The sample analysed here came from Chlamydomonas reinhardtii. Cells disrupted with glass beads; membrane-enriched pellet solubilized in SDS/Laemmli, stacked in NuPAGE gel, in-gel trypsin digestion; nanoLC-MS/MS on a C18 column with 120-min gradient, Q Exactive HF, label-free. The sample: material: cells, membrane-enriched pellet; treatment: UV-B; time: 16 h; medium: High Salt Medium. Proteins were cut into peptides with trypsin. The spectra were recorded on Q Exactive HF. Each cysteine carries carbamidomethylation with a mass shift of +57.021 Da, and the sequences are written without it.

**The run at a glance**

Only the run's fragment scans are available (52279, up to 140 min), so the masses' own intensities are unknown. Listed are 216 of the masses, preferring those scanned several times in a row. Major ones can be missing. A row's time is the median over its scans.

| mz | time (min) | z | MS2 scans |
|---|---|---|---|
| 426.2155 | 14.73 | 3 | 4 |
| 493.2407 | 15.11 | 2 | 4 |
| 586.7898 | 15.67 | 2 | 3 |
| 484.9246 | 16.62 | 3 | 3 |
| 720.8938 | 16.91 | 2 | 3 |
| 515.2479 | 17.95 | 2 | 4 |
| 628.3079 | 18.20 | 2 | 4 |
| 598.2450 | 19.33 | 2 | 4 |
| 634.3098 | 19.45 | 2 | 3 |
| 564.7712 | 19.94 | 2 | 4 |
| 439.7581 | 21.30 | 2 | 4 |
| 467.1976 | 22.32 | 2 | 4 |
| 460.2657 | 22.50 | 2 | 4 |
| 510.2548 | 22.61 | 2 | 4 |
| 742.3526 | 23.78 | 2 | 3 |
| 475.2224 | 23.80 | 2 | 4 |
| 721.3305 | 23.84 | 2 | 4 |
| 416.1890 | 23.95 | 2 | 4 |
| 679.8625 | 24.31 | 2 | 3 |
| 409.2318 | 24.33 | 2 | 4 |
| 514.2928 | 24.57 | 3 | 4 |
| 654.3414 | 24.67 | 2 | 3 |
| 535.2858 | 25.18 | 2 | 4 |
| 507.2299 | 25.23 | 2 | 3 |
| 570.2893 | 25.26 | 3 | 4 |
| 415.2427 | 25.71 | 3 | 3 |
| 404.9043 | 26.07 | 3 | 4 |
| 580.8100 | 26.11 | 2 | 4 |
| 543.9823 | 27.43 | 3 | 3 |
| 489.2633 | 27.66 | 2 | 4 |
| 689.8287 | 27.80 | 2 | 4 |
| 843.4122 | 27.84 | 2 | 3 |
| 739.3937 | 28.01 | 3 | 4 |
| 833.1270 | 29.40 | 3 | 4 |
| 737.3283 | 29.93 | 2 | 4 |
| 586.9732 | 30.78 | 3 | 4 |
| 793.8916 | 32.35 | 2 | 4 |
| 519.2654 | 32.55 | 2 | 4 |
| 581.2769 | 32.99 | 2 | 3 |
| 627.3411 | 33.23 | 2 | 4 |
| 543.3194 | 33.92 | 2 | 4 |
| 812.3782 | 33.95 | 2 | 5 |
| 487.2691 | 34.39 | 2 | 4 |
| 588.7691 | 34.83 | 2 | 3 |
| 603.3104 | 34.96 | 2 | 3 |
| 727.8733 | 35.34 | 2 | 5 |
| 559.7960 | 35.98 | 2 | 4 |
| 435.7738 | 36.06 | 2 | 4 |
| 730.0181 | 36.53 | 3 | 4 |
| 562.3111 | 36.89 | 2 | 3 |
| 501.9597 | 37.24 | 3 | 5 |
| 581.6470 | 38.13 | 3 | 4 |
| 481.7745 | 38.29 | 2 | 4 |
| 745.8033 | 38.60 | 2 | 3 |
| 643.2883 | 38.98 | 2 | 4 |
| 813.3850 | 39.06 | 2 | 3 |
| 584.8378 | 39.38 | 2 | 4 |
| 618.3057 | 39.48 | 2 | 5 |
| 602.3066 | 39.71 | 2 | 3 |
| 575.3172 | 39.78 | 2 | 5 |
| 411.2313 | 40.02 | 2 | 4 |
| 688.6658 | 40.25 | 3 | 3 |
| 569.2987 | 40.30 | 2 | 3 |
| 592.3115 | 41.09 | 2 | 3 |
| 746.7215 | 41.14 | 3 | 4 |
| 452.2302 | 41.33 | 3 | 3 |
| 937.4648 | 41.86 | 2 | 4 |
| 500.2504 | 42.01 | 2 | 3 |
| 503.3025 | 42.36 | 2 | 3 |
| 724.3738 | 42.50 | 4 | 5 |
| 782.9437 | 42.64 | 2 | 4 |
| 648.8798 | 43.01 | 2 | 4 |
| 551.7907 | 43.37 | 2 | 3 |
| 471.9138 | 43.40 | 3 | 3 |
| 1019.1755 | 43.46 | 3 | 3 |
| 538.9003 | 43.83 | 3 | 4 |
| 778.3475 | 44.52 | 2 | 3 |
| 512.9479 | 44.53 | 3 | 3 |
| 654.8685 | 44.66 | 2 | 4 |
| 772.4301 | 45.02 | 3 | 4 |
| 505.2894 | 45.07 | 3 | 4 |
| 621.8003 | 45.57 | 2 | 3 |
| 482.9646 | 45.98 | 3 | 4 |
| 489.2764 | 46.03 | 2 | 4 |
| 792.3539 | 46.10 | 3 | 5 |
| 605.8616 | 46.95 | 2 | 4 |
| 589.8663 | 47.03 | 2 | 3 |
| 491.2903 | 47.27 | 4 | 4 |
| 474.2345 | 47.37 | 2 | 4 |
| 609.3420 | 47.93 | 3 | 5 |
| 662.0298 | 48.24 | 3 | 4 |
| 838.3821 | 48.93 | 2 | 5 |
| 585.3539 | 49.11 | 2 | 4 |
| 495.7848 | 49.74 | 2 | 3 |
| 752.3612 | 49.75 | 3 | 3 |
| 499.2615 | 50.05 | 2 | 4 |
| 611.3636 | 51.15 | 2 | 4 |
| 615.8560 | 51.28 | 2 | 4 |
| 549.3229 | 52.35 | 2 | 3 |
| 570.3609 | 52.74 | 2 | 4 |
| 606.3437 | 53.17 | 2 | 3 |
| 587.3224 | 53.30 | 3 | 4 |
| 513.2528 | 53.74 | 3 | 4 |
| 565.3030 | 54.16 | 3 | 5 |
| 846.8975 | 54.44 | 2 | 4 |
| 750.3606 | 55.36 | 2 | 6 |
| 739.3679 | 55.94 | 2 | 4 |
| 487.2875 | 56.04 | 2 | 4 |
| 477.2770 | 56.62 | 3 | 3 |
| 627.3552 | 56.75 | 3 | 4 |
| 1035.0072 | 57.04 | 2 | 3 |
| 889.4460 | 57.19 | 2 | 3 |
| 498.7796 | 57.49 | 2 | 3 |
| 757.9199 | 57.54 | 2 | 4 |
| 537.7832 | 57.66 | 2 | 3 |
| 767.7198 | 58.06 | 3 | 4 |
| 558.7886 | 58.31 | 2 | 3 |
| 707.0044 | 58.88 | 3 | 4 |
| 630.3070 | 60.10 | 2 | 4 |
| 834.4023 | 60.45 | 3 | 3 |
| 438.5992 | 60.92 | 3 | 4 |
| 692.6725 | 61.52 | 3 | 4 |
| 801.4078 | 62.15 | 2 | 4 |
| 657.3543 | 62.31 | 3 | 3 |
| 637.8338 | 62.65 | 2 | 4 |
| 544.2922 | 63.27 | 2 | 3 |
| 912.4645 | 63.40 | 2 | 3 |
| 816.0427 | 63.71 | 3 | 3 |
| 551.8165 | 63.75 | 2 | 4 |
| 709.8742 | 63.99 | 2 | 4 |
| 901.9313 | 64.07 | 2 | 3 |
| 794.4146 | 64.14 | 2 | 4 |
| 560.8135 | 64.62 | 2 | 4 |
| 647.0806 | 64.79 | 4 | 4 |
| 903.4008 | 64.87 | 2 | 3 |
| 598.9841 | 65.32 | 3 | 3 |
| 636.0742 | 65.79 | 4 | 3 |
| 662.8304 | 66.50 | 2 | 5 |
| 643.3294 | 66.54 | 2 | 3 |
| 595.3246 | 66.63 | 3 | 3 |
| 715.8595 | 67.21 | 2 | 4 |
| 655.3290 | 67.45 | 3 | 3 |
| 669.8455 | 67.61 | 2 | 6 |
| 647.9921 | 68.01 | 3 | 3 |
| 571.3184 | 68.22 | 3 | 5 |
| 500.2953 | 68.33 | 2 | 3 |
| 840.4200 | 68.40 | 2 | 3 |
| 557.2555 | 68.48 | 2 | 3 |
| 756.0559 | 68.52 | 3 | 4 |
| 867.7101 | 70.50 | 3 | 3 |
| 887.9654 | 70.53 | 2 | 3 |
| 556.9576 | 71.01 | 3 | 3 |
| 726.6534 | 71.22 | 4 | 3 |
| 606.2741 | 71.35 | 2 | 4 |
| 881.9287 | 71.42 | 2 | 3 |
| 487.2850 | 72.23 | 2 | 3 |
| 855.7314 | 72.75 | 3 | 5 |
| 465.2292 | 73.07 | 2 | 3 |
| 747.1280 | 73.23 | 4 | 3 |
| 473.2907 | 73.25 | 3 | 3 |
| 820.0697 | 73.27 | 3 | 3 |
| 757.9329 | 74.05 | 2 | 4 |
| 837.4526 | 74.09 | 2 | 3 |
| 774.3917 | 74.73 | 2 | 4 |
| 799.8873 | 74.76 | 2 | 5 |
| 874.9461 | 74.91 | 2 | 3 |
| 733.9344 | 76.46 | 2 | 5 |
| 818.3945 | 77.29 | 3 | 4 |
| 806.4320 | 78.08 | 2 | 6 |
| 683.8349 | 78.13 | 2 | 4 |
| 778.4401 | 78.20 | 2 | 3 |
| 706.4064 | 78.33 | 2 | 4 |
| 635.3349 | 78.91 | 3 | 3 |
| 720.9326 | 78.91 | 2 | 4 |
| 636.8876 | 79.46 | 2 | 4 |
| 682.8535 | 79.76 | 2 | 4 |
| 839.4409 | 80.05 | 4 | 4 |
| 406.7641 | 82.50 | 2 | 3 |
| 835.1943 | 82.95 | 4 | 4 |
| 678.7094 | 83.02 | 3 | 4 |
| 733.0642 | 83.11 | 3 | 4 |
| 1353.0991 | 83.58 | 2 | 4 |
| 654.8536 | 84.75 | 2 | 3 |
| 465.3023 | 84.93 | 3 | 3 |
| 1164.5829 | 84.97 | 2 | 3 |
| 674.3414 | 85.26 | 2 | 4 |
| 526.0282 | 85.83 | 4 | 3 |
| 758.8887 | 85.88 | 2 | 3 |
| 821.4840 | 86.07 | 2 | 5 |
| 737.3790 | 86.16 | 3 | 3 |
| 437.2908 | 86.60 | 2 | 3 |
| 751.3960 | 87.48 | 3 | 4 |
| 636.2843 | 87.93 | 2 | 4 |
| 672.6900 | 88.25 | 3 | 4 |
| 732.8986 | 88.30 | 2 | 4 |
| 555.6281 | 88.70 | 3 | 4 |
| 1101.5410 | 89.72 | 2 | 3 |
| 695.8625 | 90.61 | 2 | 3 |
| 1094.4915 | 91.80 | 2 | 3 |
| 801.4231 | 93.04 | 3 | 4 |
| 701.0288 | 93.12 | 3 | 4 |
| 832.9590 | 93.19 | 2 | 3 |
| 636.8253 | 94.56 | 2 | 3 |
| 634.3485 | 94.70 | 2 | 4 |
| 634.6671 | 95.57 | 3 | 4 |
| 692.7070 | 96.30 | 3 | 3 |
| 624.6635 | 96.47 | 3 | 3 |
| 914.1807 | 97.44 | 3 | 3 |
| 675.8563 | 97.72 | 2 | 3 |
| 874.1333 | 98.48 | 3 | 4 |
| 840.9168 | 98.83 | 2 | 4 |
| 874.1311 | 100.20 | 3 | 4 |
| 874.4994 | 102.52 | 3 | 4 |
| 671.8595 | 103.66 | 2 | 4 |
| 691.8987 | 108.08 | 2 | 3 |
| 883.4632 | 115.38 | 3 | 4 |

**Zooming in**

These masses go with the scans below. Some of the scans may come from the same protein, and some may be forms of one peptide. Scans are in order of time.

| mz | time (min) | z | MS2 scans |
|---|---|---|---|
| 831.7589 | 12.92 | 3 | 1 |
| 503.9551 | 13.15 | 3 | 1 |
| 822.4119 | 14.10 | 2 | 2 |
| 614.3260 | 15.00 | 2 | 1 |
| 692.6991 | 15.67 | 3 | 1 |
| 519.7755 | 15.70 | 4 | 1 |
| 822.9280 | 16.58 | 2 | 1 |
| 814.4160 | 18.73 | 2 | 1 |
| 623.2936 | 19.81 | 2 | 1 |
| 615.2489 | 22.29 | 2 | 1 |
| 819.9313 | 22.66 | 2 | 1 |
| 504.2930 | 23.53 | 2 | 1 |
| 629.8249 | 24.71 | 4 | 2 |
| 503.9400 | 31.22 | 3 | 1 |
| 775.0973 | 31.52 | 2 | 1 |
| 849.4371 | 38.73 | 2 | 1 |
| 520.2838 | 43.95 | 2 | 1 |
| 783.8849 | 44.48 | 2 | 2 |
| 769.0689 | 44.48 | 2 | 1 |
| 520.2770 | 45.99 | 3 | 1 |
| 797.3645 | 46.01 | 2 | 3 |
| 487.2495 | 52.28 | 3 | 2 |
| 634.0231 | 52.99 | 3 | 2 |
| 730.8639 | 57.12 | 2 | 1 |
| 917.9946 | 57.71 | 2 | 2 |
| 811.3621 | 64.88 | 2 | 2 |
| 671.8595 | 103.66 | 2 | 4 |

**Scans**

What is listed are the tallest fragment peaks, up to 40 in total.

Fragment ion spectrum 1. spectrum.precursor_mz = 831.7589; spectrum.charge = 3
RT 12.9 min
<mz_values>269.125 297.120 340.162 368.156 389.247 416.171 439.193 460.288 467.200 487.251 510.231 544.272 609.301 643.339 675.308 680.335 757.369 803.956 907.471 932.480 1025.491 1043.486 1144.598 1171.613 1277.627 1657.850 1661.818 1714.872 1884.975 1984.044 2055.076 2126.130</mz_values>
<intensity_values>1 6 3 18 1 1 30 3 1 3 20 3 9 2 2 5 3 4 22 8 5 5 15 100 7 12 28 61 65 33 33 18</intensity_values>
Sequence: [-17.0265]-QGAGAAAVAVGPSSSKPAAGGQTEAGGKK
Certainty: 90%
Assigned peaks: 269.125: a4; 297.120: b4; 340.162: a5; 368.156: b5; 389.247: y4; 439.193: b6; 460.288: y5; 487.251: internal PSSSK; 510.231: b7; 609.301: b8; 680.335: b9; 907.471: y20 2+; 932.480: y10; 1171.613: y13; 1657.850: y18; 1714.872: y19; 1884.975: y21; 1984.044: y22; 2055.076: y23; 2126.130: y24

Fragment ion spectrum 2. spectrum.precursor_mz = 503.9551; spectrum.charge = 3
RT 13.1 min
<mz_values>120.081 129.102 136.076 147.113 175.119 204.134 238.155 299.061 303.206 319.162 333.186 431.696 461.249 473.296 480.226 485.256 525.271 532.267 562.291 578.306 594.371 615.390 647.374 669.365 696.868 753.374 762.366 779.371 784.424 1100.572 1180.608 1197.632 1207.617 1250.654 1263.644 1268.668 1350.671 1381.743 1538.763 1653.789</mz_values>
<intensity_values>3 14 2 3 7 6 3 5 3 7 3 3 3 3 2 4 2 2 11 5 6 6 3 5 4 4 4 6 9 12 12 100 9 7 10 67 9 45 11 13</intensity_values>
Sequence: KLAPGQEALEAARR
Certainty: 90%
Assigned peaks: 175.119: y1; 473.296: y4; 1100.572: y10; 1180.608: y11-NH3; 1197.632: y11; 1250.654: y12-H2O; 1268.668: y12; 1381.743: y13

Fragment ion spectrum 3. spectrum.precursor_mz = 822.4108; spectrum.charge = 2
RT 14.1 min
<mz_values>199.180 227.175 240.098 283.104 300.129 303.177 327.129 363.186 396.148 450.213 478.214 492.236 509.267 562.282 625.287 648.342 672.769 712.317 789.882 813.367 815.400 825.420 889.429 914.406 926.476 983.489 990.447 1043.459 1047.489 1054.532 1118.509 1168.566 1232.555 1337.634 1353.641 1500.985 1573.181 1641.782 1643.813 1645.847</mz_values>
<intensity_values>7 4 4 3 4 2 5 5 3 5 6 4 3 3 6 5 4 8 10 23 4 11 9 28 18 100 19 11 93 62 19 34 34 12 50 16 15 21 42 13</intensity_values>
Sequence: LIANNAGTN[-17.0265]GSVVM[+15.9949]QR
Certainty: 70%
Assigned peaks: 199.180: a2; 227.175: b2; 300.129: internal ANN; 303.177: y2; 327.129: internal AGTN[-17.0265]; 450.213: y3; 509.267: b5-NH3; 648.342: y5; 825.420: y8-CH4SO; 889.429: y8; 983.489: y10-CH4SO; 1047.489: y10; 1054.532: y11-CH4SO; 1118.509: y11; 1168.566: y12-CH4SO; 1232.555: y12; 1353.641: y14-CH4SO; 1643.813: p

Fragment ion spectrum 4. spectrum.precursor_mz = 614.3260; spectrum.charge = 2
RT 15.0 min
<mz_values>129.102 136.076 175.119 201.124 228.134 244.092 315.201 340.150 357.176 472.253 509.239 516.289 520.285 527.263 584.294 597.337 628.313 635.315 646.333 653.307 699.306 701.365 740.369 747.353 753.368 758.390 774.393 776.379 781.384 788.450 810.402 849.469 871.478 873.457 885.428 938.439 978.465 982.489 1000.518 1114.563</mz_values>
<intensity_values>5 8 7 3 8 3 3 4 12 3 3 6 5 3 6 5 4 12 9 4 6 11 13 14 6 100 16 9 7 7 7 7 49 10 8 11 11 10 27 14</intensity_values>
Sequence: LNELGGQNGIGR
Certainty: 99%
Assigned peaks: 175.119: y1; 228.134: b2; 244.092: internal NE; 340.150: b3-NH3; 357.176: b3; 516.289: y5; 701.365: y7; 758.390: y8; 871.478: y9; 1000.518: y10; 1114.563: y11

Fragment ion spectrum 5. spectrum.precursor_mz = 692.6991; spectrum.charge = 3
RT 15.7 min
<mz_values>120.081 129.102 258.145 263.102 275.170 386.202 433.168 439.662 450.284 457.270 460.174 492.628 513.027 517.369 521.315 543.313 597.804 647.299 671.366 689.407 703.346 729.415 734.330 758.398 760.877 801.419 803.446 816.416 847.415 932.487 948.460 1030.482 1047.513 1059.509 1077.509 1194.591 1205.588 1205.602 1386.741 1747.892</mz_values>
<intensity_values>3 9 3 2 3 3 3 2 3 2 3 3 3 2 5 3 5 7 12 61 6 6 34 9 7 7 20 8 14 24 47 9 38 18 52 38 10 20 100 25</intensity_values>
Sequence: LSQKVDSIKETLSNEEQK
Certainty: 99%
Assigned peaks: 129.102: y1-H2O; 258.145: y2-NH3; 275.170: y2; 386.202: y3-H2O; 457.270: b4; 647.299: y5; 671.366: b6; 734.330: y6; 758.398: b7; 760.877: y13 2+; 801.419: y14-H2O 2+; 847.415: y7; 948.460: y8; 1059.509: y9-H2O; 1077.509: y9; 1205.602: y10; 1747.892: y15

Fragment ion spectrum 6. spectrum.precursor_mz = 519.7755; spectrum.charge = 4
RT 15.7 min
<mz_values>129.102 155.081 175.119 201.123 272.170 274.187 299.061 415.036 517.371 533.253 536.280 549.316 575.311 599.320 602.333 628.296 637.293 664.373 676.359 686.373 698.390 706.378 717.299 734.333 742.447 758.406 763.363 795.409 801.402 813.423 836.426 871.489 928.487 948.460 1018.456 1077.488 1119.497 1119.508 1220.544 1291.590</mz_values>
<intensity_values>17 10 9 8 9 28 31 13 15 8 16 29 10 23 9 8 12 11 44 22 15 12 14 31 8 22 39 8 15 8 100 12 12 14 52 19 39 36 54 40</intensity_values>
Same neutral mass as scan 5, in a different charge state and at about the same time. Recurring here: that scan's b7, y6, y8 and y9.
Sequence: LSQKVDSIKETLSNEEQK
Certainty: 90%
Assigned peaks: 129.102: y1-H2O; 201.123: b2; 533.253: y4; 717.299: y6-NH3; 734.333: y6; 758.406: b7; 801.402: y14-H2O 2+; 871.489: b8; 948.460: y8; 1077.488: y9

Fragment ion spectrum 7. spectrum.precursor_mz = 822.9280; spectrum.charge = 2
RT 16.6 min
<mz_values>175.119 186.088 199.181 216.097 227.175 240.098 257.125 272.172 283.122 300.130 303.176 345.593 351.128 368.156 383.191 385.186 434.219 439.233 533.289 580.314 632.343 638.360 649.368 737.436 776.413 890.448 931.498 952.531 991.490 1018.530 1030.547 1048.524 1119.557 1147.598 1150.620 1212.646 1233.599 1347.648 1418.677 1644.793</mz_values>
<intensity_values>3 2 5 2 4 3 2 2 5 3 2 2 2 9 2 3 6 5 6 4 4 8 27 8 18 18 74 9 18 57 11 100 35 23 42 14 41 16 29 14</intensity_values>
Sequence: LIANNAGTNGSVVMQR
Certainty: 99%
Assigned peaks: 175.119: y1; 186.088: internal AN; 199.181: a2; 216.097: internal TN; 227.175: b2; 300.130: internal ANN; 303.176: y2; 434.219: y3; 533.289: y4; 580.314: b6-NH3; 632.343: y5; 776.413: y7; 890.448: y8; 991.490: y9; 1048.524: y10; 1119.557: y11; 1233.599: y12; 1347.648: y13; 1418.677: y14

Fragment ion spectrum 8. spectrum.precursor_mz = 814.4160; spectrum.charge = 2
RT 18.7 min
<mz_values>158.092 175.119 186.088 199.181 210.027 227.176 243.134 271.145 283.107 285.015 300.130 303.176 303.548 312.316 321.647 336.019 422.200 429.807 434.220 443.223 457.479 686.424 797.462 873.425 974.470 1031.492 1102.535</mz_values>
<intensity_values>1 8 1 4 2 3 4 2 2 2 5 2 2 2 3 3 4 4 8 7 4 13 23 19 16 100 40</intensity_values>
Compared with scan 7, the neutral mass is about 17.02 Da lighter. The peaks in common include that scan's b2, y1, y2 and y3. Moved by the same mass: that scan's y8 to 873.425, y9 to 974.470, y10 to 1031.492, y11 to 1102.535.
Sequence: LIANNAGTN[-17.0265]GSVVMQR
Certainty: 70%
Assigned peaks: 158.092: y1-NH3; 175.119: y1; 186.088: internal AN; 199.181: a2; 227.176: b2; 300.130: internal ANN; 303.176: y2; 434.220: y3; 873.425: y8; 974.470: y9; 1031.492: y10; 1102.535: y11

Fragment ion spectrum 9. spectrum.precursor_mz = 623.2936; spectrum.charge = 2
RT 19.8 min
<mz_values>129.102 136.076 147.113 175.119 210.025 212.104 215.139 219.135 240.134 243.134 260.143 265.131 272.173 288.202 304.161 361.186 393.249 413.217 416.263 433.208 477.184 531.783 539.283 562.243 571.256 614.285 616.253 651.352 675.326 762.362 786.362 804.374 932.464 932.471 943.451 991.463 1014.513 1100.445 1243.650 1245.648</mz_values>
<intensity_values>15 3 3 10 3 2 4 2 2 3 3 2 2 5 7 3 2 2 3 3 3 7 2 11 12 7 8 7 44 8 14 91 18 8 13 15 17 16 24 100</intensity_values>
Sequence: [-17.0265]-QAMKELEEER
Certainty: 99%
Assigned peaks: 175.119: y1; 215.139: internal EL-CO; 243.134: internal EL; 260.143: internal MK; 304.161: y2; 433.208: y3; 562.243: y4; 571.256: b5; 614.285: p-H2O 2+; 675.326: y5; 786.362: y6-H2O; 804.374: y6; 932.471: y7

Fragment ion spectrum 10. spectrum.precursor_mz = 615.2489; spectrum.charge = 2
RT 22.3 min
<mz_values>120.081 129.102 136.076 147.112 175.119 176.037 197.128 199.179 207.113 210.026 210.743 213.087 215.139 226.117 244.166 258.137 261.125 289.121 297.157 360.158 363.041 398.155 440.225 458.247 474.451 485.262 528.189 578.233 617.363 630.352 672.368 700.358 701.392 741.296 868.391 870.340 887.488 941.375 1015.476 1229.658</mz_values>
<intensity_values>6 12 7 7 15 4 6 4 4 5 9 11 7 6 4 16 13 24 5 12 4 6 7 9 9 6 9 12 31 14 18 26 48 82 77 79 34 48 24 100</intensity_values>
Sequence: [+27.9949]-M[+15.9949]LAEYENCR
Certainty: 90%
Assigned peaks: 136.076: immonium Y; 175.119: y1; 176.037: b1; 261.125: a2; 289.121: b2; 360.158: b3; 578.233: y4; 741.296: y5; 870.340: y6; 941.375: y7

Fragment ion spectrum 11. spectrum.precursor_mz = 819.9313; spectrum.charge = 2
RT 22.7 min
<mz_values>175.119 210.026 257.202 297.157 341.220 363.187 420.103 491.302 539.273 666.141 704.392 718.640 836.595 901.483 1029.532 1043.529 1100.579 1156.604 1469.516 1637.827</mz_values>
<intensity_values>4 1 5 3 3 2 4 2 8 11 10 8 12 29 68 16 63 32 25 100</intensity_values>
Sequence: [-17.0265]-QLKGEAGAAQAAAATAAR
Certainty: 60%
Assigned peaks: 175.119: y1; 901.483: y10; 1029.532: y12; 1100.579: y13

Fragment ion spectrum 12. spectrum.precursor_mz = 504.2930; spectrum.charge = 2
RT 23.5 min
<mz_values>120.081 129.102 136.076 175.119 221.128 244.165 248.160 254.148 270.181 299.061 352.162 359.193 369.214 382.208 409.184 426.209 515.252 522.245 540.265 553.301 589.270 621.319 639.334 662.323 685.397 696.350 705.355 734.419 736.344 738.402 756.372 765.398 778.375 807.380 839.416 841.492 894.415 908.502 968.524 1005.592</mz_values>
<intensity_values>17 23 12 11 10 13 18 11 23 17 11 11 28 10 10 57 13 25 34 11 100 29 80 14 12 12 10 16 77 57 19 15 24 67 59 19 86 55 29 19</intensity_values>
Sequence: VGLVVYETK
Certainty: 99%
Assigned peaks: 129.102: a2; 136.076: immonium Y; 248.160: y2; 270.181: b3; 359.193: y3-H2O; 540.265: y4; 621.319: y5-H2O; 639.334: y5; 738.402: y6; 908.502: y8

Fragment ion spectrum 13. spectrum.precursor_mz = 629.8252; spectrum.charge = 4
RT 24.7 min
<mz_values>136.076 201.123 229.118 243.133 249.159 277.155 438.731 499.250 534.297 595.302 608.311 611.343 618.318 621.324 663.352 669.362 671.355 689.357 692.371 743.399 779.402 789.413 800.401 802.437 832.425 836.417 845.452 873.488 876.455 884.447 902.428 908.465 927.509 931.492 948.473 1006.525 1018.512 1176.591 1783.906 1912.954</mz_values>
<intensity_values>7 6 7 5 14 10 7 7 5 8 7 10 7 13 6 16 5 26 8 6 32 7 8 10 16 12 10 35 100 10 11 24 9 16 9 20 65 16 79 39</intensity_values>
Sequence: YLVEVEPARPAN[+0.9840]GDKPSASPVYR
Certainty: 80%
Assigned peaks: 136.076: immonium Y; 201.123: internal VE-CO; 229.118: internal VE; 249.159: a2; 277.155: b2; 438.731: y8 2+; 534.297: y4; 595.302: y17 3+; 608.311: internal PARPAN[+0.9840]; 621.324: y5; 671.355: y19 3+; 692.371: y6; 779.402: y7; 876.455: y8; 948.473: b18 2+; 1006.525: y19 2+; 1176.591: y11; 1783.906: y17; 1912.954: y18

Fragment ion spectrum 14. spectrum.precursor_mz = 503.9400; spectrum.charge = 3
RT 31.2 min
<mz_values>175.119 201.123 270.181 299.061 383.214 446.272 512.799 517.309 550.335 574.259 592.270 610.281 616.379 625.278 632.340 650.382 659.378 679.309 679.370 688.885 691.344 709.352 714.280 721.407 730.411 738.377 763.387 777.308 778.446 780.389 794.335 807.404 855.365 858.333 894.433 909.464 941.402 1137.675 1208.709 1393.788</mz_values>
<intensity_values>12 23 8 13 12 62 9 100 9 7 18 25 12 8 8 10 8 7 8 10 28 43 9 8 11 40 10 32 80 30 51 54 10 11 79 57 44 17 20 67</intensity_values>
Sequence: EIHTEVANVASALR
Certainty: 99%
Assigned peaks: 175.119: y1; 446.272: y4; 517.309: y5; 592.270: b5-H2O; 610.281: b5; 616.379: y6; 691.344: b6-H2O; 709.352: b6; 780.389: b7; 894.433: b8

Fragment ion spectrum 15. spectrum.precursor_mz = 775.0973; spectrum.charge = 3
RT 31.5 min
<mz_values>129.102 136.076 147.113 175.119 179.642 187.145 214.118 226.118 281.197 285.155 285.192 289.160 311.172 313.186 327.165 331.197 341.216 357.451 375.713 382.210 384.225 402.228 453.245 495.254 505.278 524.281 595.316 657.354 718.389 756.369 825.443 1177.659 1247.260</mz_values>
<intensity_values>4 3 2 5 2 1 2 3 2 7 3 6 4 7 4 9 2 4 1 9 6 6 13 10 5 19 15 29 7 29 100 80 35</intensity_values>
Sequence: AVAAAPAAAAAAPAAPALAPAPSAAPSK
Certainty: 90%
Assigned peaks: 129.102: y1-H2O; 147.113: y1; 214.118: internal AAA; 285.155: internal AAAA; 285.192: a4; 311.172: internal AAAP; 313.186: b4; 327.165: internal APSA; 331.197: y3; 382.210: internal PAAAA; 384.225: b5; 453.245: internal PAAAAA; 495.254: internal PAPSAA; 657.354: y7; 718.389: y26 3+; 825.443: y9; 1177.659: y13

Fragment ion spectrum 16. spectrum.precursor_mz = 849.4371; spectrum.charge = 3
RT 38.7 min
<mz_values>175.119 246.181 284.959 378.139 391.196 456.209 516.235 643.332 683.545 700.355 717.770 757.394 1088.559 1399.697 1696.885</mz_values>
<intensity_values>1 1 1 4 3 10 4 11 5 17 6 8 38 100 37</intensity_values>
Sequence: unassigned

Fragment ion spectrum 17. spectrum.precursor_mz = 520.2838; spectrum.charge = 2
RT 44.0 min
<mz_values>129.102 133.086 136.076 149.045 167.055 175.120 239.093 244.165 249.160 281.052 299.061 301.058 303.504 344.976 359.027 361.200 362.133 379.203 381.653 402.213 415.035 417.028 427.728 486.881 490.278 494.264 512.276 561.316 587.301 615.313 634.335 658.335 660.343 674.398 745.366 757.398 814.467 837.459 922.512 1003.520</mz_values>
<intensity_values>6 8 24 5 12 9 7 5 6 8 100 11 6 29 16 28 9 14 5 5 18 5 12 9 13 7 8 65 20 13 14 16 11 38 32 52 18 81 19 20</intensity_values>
Sequence: TTYIAALMR
Certainty: 99%
Assigned peaks: 136.076: immonium Y; 175.120: y1; 402.213: y3-NH3; 490.278: y4; 561.316: y5; 674.398: y6; 837.459: y7

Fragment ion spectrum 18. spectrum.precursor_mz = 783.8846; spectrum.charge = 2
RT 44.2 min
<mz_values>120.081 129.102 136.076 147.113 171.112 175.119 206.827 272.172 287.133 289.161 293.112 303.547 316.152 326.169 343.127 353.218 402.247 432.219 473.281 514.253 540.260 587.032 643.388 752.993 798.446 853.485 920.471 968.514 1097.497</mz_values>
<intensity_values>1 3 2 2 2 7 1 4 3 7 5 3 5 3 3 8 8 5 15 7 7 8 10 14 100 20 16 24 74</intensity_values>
Sequence: no peptide assigned

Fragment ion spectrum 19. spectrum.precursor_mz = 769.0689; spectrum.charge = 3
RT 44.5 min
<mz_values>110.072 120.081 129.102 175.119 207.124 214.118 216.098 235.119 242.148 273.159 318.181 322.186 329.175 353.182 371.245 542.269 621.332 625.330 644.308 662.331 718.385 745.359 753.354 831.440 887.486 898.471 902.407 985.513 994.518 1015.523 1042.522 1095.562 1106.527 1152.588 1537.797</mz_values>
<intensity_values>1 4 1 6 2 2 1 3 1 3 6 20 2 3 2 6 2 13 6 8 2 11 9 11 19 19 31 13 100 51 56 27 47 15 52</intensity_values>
Sequence: [-17.0265]-QLQPHGTPITPHQEVLELER
Certainty: 90%
Assigned peaks: 110.072: immonium H; 175.119: y1; 353.182: b3; 625.330: y10 2+; 644.308: b6; 745.359: b7; 831.440: y14 2+; 887.486: y7; 1015.523: y8; 1152.588: y9

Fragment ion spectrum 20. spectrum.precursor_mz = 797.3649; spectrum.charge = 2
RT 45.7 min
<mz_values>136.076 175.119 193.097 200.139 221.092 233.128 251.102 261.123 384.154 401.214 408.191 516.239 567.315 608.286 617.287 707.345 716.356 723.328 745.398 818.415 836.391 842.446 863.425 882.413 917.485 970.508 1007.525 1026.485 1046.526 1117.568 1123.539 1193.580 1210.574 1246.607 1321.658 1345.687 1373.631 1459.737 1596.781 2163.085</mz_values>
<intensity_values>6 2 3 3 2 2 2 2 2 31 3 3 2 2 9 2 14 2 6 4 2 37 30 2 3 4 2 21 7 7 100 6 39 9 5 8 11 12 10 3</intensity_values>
Sequence: GYYSPYFVTDPER
Certainty: 99%
Assigned peaks: 136.076: immonium Y; 175.119: y1; 193.097: a2; 221.092: b2; 233.128: internal PY-CO; 251.102: internal YS; 261.123: internal PY; 384.154: b3; 401.214: y3; 408.191: internal PYF; 516.239: y4; 617.287: y5; 716.356: y6; 723.328: internal PYFVTD; 863.425: y7; 1026.485: y8; 1123.539: y9; 1210.574: y10; 1373.631: y11

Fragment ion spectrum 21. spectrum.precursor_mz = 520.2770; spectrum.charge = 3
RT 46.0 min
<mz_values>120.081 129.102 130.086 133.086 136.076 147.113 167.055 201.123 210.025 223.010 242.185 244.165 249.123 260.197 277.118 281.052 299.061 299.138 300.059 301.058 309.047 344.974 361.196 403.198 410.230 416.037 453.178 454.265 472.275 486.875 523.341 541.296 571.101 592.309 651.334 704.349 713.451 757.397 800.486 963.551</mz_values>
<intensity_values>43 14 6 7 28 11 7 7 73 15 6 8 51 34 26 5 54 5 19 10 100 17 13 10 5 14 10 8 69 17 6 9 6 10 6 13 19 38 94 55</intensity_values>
Sequence: FEVGYYSLKPDIK
Certainty: 99%
Assigned peaks: 120.081: immonium F; 129.102: y1-H2O; 130.086: y1-NH3; 136.076: immonium Y; 147.113: y1; 201.123: internal SL; 242.185: y2-H2O; 249.123: a2; 260.197: y2; 277.118: b2; 454.265: y4-H2O; 472.275: y4; 713.451: y6; 800.486: y7; 963.551: y8

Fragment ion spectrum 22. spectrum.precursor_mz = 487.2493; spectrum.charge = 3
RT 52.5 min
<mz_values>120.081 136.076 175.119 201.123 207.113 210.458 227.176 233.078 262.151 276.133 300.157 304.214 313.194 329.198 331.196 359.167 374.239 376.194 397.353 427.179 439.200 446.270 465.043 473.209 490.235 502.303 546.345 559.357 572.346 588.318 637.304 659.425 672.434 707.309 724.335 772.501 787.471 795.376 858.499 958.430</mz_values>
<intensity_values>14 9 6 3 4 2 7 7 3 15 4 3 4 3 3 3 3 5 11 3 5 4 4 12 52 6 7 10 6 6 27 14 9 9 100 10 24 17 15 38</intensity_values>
Sequence: LIFQYASFNNSR
Certainty: 99%
Assigned peaks: 120.081: immonium F; 136.076: immonium Y; 175.119: y1; 227.176: b2; 262.151: y2; 276.133: internal FQ; 359.167: y3-NH3; 374.239: b3; 376.194: y3; 439.200: internal FQY; 473.209: y4-NH3; 490.235: y4; 502.303: b4; 637.304: y5; 707.309: y6-NH3; 724.335: y6; 795.376: y7; 958.430: y8

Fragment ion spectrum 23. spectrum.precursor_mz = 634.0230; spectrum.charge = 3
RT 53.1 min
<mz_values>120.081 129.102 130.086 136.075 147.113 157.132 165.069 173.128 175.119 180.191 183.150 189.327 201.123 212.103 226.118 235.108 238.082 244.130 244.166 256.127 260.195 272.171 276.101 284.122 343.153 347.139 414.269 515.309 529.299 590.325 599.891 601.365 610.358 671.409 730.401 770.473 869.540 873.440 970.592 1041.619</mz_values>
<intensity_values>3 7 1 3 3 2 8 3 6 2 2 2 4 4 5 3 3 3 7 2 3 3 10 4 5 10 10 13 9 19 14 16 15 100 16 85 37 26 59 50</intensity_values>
Sequence: M[+15.9949]QAGVDKLATVVGVTIGPK
Certainty: 99%
Assigned peaks: 129.102: y1-H2O; 130.086: y1-NH3; 147.113: y1; 173.128: internal TV-CO; 201.123: internal TV; 212.103: b2-CH4SO; 244.130: internal DK; 244.166: y2; 276.101: b2; 347.139: b3; 414.269: y4; 515.309: y5; 671.409: y7; 770.473: y8; 869.540: y9; 970.592: y10; 1041.619: y11

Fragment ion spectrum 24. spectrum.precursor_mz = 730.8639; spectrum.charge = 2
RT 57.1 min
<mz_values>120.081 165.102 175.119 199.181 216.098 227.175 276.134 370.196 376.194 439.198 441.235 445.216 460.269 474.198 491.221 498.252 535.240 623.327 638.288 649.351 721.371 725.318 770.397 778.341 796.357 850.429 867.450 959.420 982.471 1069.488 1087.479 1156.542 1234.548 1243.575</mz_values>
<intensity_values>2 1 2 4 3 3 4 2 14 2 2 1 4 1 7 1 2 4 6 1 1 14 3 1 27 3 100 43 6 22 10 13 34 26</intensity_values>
Against scan 22, the neutral mass is about 0.99 Da heavier. Recurring here: that scan's b2, y1 and y3. Shifted by that mass: that scan's y4 to 491.221, y5 to 638.288, y6 to 725.318, y7 to 796.357, y8 to 959.420.
Sequence: LIFQYASFN[+0.9840]NSR
Certainty: 98%
Assigned peaks: 120.081: immonium F; 175.119: y1; 199.181: a2; 227.175: b2; 276.134: internal FQ; 376.194: y3; 439.198: internal FQY; 474.198: y4-NH3; 491.221: y4; 535.240: y9-H2O 2+; 638.288: y5; 725.318: y6; 778.341: y7-H2O; 796.357: y7; 959.420: y8; 1087.479: y9; 1234.548: y10

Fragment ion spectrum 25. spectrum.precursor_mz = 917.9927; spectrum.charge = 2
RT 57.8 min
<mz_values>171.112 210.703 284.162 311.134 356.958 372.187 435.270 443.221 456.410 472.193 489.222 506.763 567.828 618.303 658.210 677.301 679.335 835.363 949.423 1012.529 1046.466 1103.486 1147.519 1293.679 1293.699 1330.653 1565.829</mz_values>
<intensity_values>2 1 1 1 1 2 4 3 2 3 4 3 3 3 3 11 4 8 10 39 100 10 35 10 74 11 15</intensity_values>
Sequence: AVVSGGAPLAPHVEDFLR
Certainty: 90%
Assigned peaks: 171.112: b2; 435.270: y3; 679.335: y5; 1012.529: y8; 1293.699: y11; 1565.829: y15
Likely also present: TKDTTAYCFSITLVTPNSATSPCGR, 3+, precursor 916.77. Ions: 489.222: y4; 677.301: y6; 1046.466: y10; 1147.519: y11

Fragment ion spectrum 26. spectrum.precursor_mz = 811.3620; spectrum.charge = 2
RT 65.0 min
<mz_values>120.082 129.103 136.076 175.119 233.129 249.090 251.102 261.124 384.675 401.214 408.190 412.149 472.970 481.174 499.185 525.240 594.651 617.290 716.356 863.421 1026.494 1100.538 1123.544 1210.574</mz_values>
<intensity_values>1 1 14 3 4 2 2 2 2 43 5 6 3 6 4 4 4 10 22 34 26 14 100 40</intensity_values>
Against scan 20, this peptide measures about 27.99 Da heavier. Shared peaks include that scan's y1, y3, y5, y6, y7, y8, y9 and y10. Shifted by that mass: that scan's b2 to 249.090, b3 to 412.149.
Sequence: [+27.9949]-GYYSPYFVTDPER
Certainty: 85%
Assigned peaks: 120.082: immonium F; 136.076: immonium Y; 175.119: y1; 233.129: internal PY-CO; 249.090: b2; 251.102: internal YS; 261.124: internal PY; 401.214: y3; 408.190: internal PYF; 412.149: b3; 481.174: b4-H2O; 499.185: b4; 617.290: y5; 716.356: y6; 863.421: y7; 1026.494: y8; 1123.544: y9; 1210.574: y10

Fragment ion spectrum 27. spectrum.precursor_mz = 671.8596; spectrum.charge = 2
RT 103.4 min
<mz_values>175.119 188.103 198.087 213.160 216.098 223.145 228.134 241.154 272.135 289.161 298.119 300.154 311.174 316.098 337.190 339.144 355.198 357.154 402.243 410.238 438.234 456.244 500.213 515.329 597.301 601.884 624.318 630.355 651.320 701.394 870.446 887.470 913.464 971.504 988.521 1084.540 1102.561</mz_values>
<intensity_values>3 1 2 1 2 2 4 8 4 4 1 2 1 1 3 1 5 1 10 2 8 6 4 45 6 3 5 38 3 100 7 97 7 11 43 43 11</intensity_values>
Sequence: [+27.9949]-VLNTWADIINR
Certainty: 90%
Assigned peaks: 175.119: y1; 188.103: internal NT-CO; 198.087: internal NT-H2O; 213.160: a2; 216.098: internal NT; 223.145: b2-H2O; 228.134: internal LN; 241.154: b2; 272.135: y2-NH3; 289.161: y2; 300.154: internal ADI; 337.190: b3-H2O; 355.198: b3; 402.243: y3; 438.234: b4-H2O; 456.244: b4; 515.329: y4; 624.318: b5-H2O; 630.355: y5; 701.394: y6; 870.446: y7-NH3; 887.470: y7; 988.521: y8; 1102.561: y9

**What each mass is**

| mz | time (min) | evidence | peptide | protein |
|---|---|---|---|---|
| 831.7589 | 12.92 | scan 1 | [-17.0265]-QGAGAAAVAVGPSSSKPAAGGQTEAGGKK | SAM-dependent MTase RsmB/NOP-type domain-containing protein (A0A2K3DNJ8) |
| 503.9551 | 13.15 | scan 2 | KLAPGQEALEAARR | Dolichyl-diphosphooligosaccharide--protein glycosyltransferase subunit 1 (A0A2K3D477) |
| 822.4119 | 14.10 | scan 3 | LIANNAGTN[-17.0265]GSVVM[+15.9949]QR (uncertain) | Uncharacterized protein (A8ITH8), if the peptide is right |
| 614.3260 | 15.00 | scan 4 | LNELGGQNGIGR | argininosuccinate synthase (A8J506) |
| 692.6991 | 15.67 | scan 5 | LSQKVDSIKETLSNEEQK | Uncharacterized protein (A8ITH8) |
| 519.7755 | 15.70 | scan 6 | LSQKVDSIKETLSNEEQK | Uncharacterized protein (A8ITH8) |
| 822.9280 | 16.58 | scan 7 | LIANNAGTNGSVVMQR | Uncharacterized protein (A8ITH8) |
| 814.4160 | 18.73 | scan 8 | LIANNAGTN[-17.0265]GSVVMQR (uncertain) | Uncharacterized protein (A8ITH8), if the peptide is right |
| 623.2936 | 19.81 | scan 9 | [-17.0265]-QAMKELEEER | SAM-dependent MTase RsmB/NOP-type domain-containing protein (A0A2K3DNJ8) |
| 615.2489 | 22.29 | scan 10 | [+27.9949]-M[+15.9949]LAEYENCR | Uncharacterized protein (A8ITH8) |
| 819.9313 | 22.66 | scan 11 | [-17.0265]-QLKGEAGAAQAAAATAAR (uncertain) | Enhancer of mRNA-decapping protein 4 C-terminal domain-containing protein (A0A2K3D603), if the peptide is right |
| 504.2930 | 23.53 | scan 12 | VGLVVYETK | SAM-dependent MTase RsmB/NOP-type domain-containing protein (A0A2K3DNJ8) |
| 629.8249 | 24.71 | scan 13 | YLVEVEPARPAN[+0.9840]GDKPSASPVYR (uncertain) | Long-chain-fatty-acid--CoA ligase (A0A2K3CZB0), if the peptide is right |
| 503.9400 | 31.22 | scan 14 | EIHTEVANVASALR | Long-chain-fatty-acid--CoA ligase (A0A2K3CZB0) |
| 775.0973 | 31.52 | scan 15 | AVAAAPAAAAAAPAAPALAPAPSAAPSK | Enhancer of mRNA-decapping protein 4 C-terminal domain-containing protein (A0A2K3D603) |
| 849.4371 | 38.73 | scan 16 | no label | - |
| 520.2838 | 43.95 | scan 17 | TTYIAALMR | SAM-dependent MTase RsmB/NOP-type domain-containing protein (A0A2K3DNJ8) |
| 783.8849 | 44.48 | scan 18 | no label | - |
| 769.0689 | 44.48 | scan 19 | [-17.0265]-QLQPHGTPITPHQEVLELER | Enhancer of mRNA-decapping protein 4 C-terminal domain-containing protein (A0A2K3D603) |
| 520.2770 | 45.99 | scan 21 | FEVGYYSLKPDIK | argininosuccinate synthase (A8J506) |
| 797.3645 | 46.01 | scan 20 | GYYSPYFVTDPER | Uncharacterized protein (A8ITH8) |
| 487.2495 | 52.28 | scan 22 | LIFQYASFNNSR | psbA |
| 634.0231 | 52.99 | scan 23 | M[+15.9949]QAGVDKLATVVGVTIGPK | Uncharacterized protein (A8ITH8) |
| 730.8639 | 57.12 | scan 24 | LIFQYASFN[+0.9840]NSR | psbA |
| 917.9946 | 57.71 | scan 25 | AVVSGGAPLAPHVEDFLR | Long-chain-fatty-acid--CoA ligase (A0A2K3CZB0) |
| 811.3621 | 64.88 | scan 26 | [+27.9949]-GYYSPYFVTDPER | Uncharacterized protein (A8ITH8) |
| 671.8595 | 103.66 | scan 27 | [+27.9949]-VLNTWADIINR | psbA |

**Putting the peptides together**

- Scans 1, 9, 12 and 17: 4 peptides of SAM-dependent MTase RsmB/NOP-type domain-containing protein (CHLRE_06g273413v5, A0A2K3DNJ8). These scans cover residues 374-382, 429-437, 791-800 and 810-838 of its 900 residues.
- Scans 4 and 21: 2 peptides of argininosuccinate synthase (CHLRE_09g416050v5, A8J506). These scans cover residues 165-177 and 284-295 of its 441 residues.
- Scans 5, 6, 7, 10, 20, 23 and 26: 5 peptides of Uncharacterized protein (CHLRE_07g339150v5, A8ITH8). These scans cover residues 47-65, 229-250, 453-470 and 486-501 of its 577 residues. Scans 3 and 8 may belong here too.
- Scans 14 and 25: 2 peptides of Long-chain-fatty-acid--CoA ligase (CHLRE_13g566650v5, A0A2K3CZB0). These scans cover residues 85-98 and 391-408 of its 686 residues. Scan 13 may belong here too.
- Scans 15 and 19: 2 peptides of Enhancer of mRNA-decapping protein 4 C-terminal domain-containing protein (CHLRE_12g553100v5, A0A2K3D603). These scans cover residues 87-106 and 1224-1251 of its 1503 residues. Scan 11 may belong here too.
- Scans 22, 24 and 27: 2 peptides of Photosystem II protein D1 (psbA, P07753). These scans cover residues 258-269 and 313-323 of its 352 residues.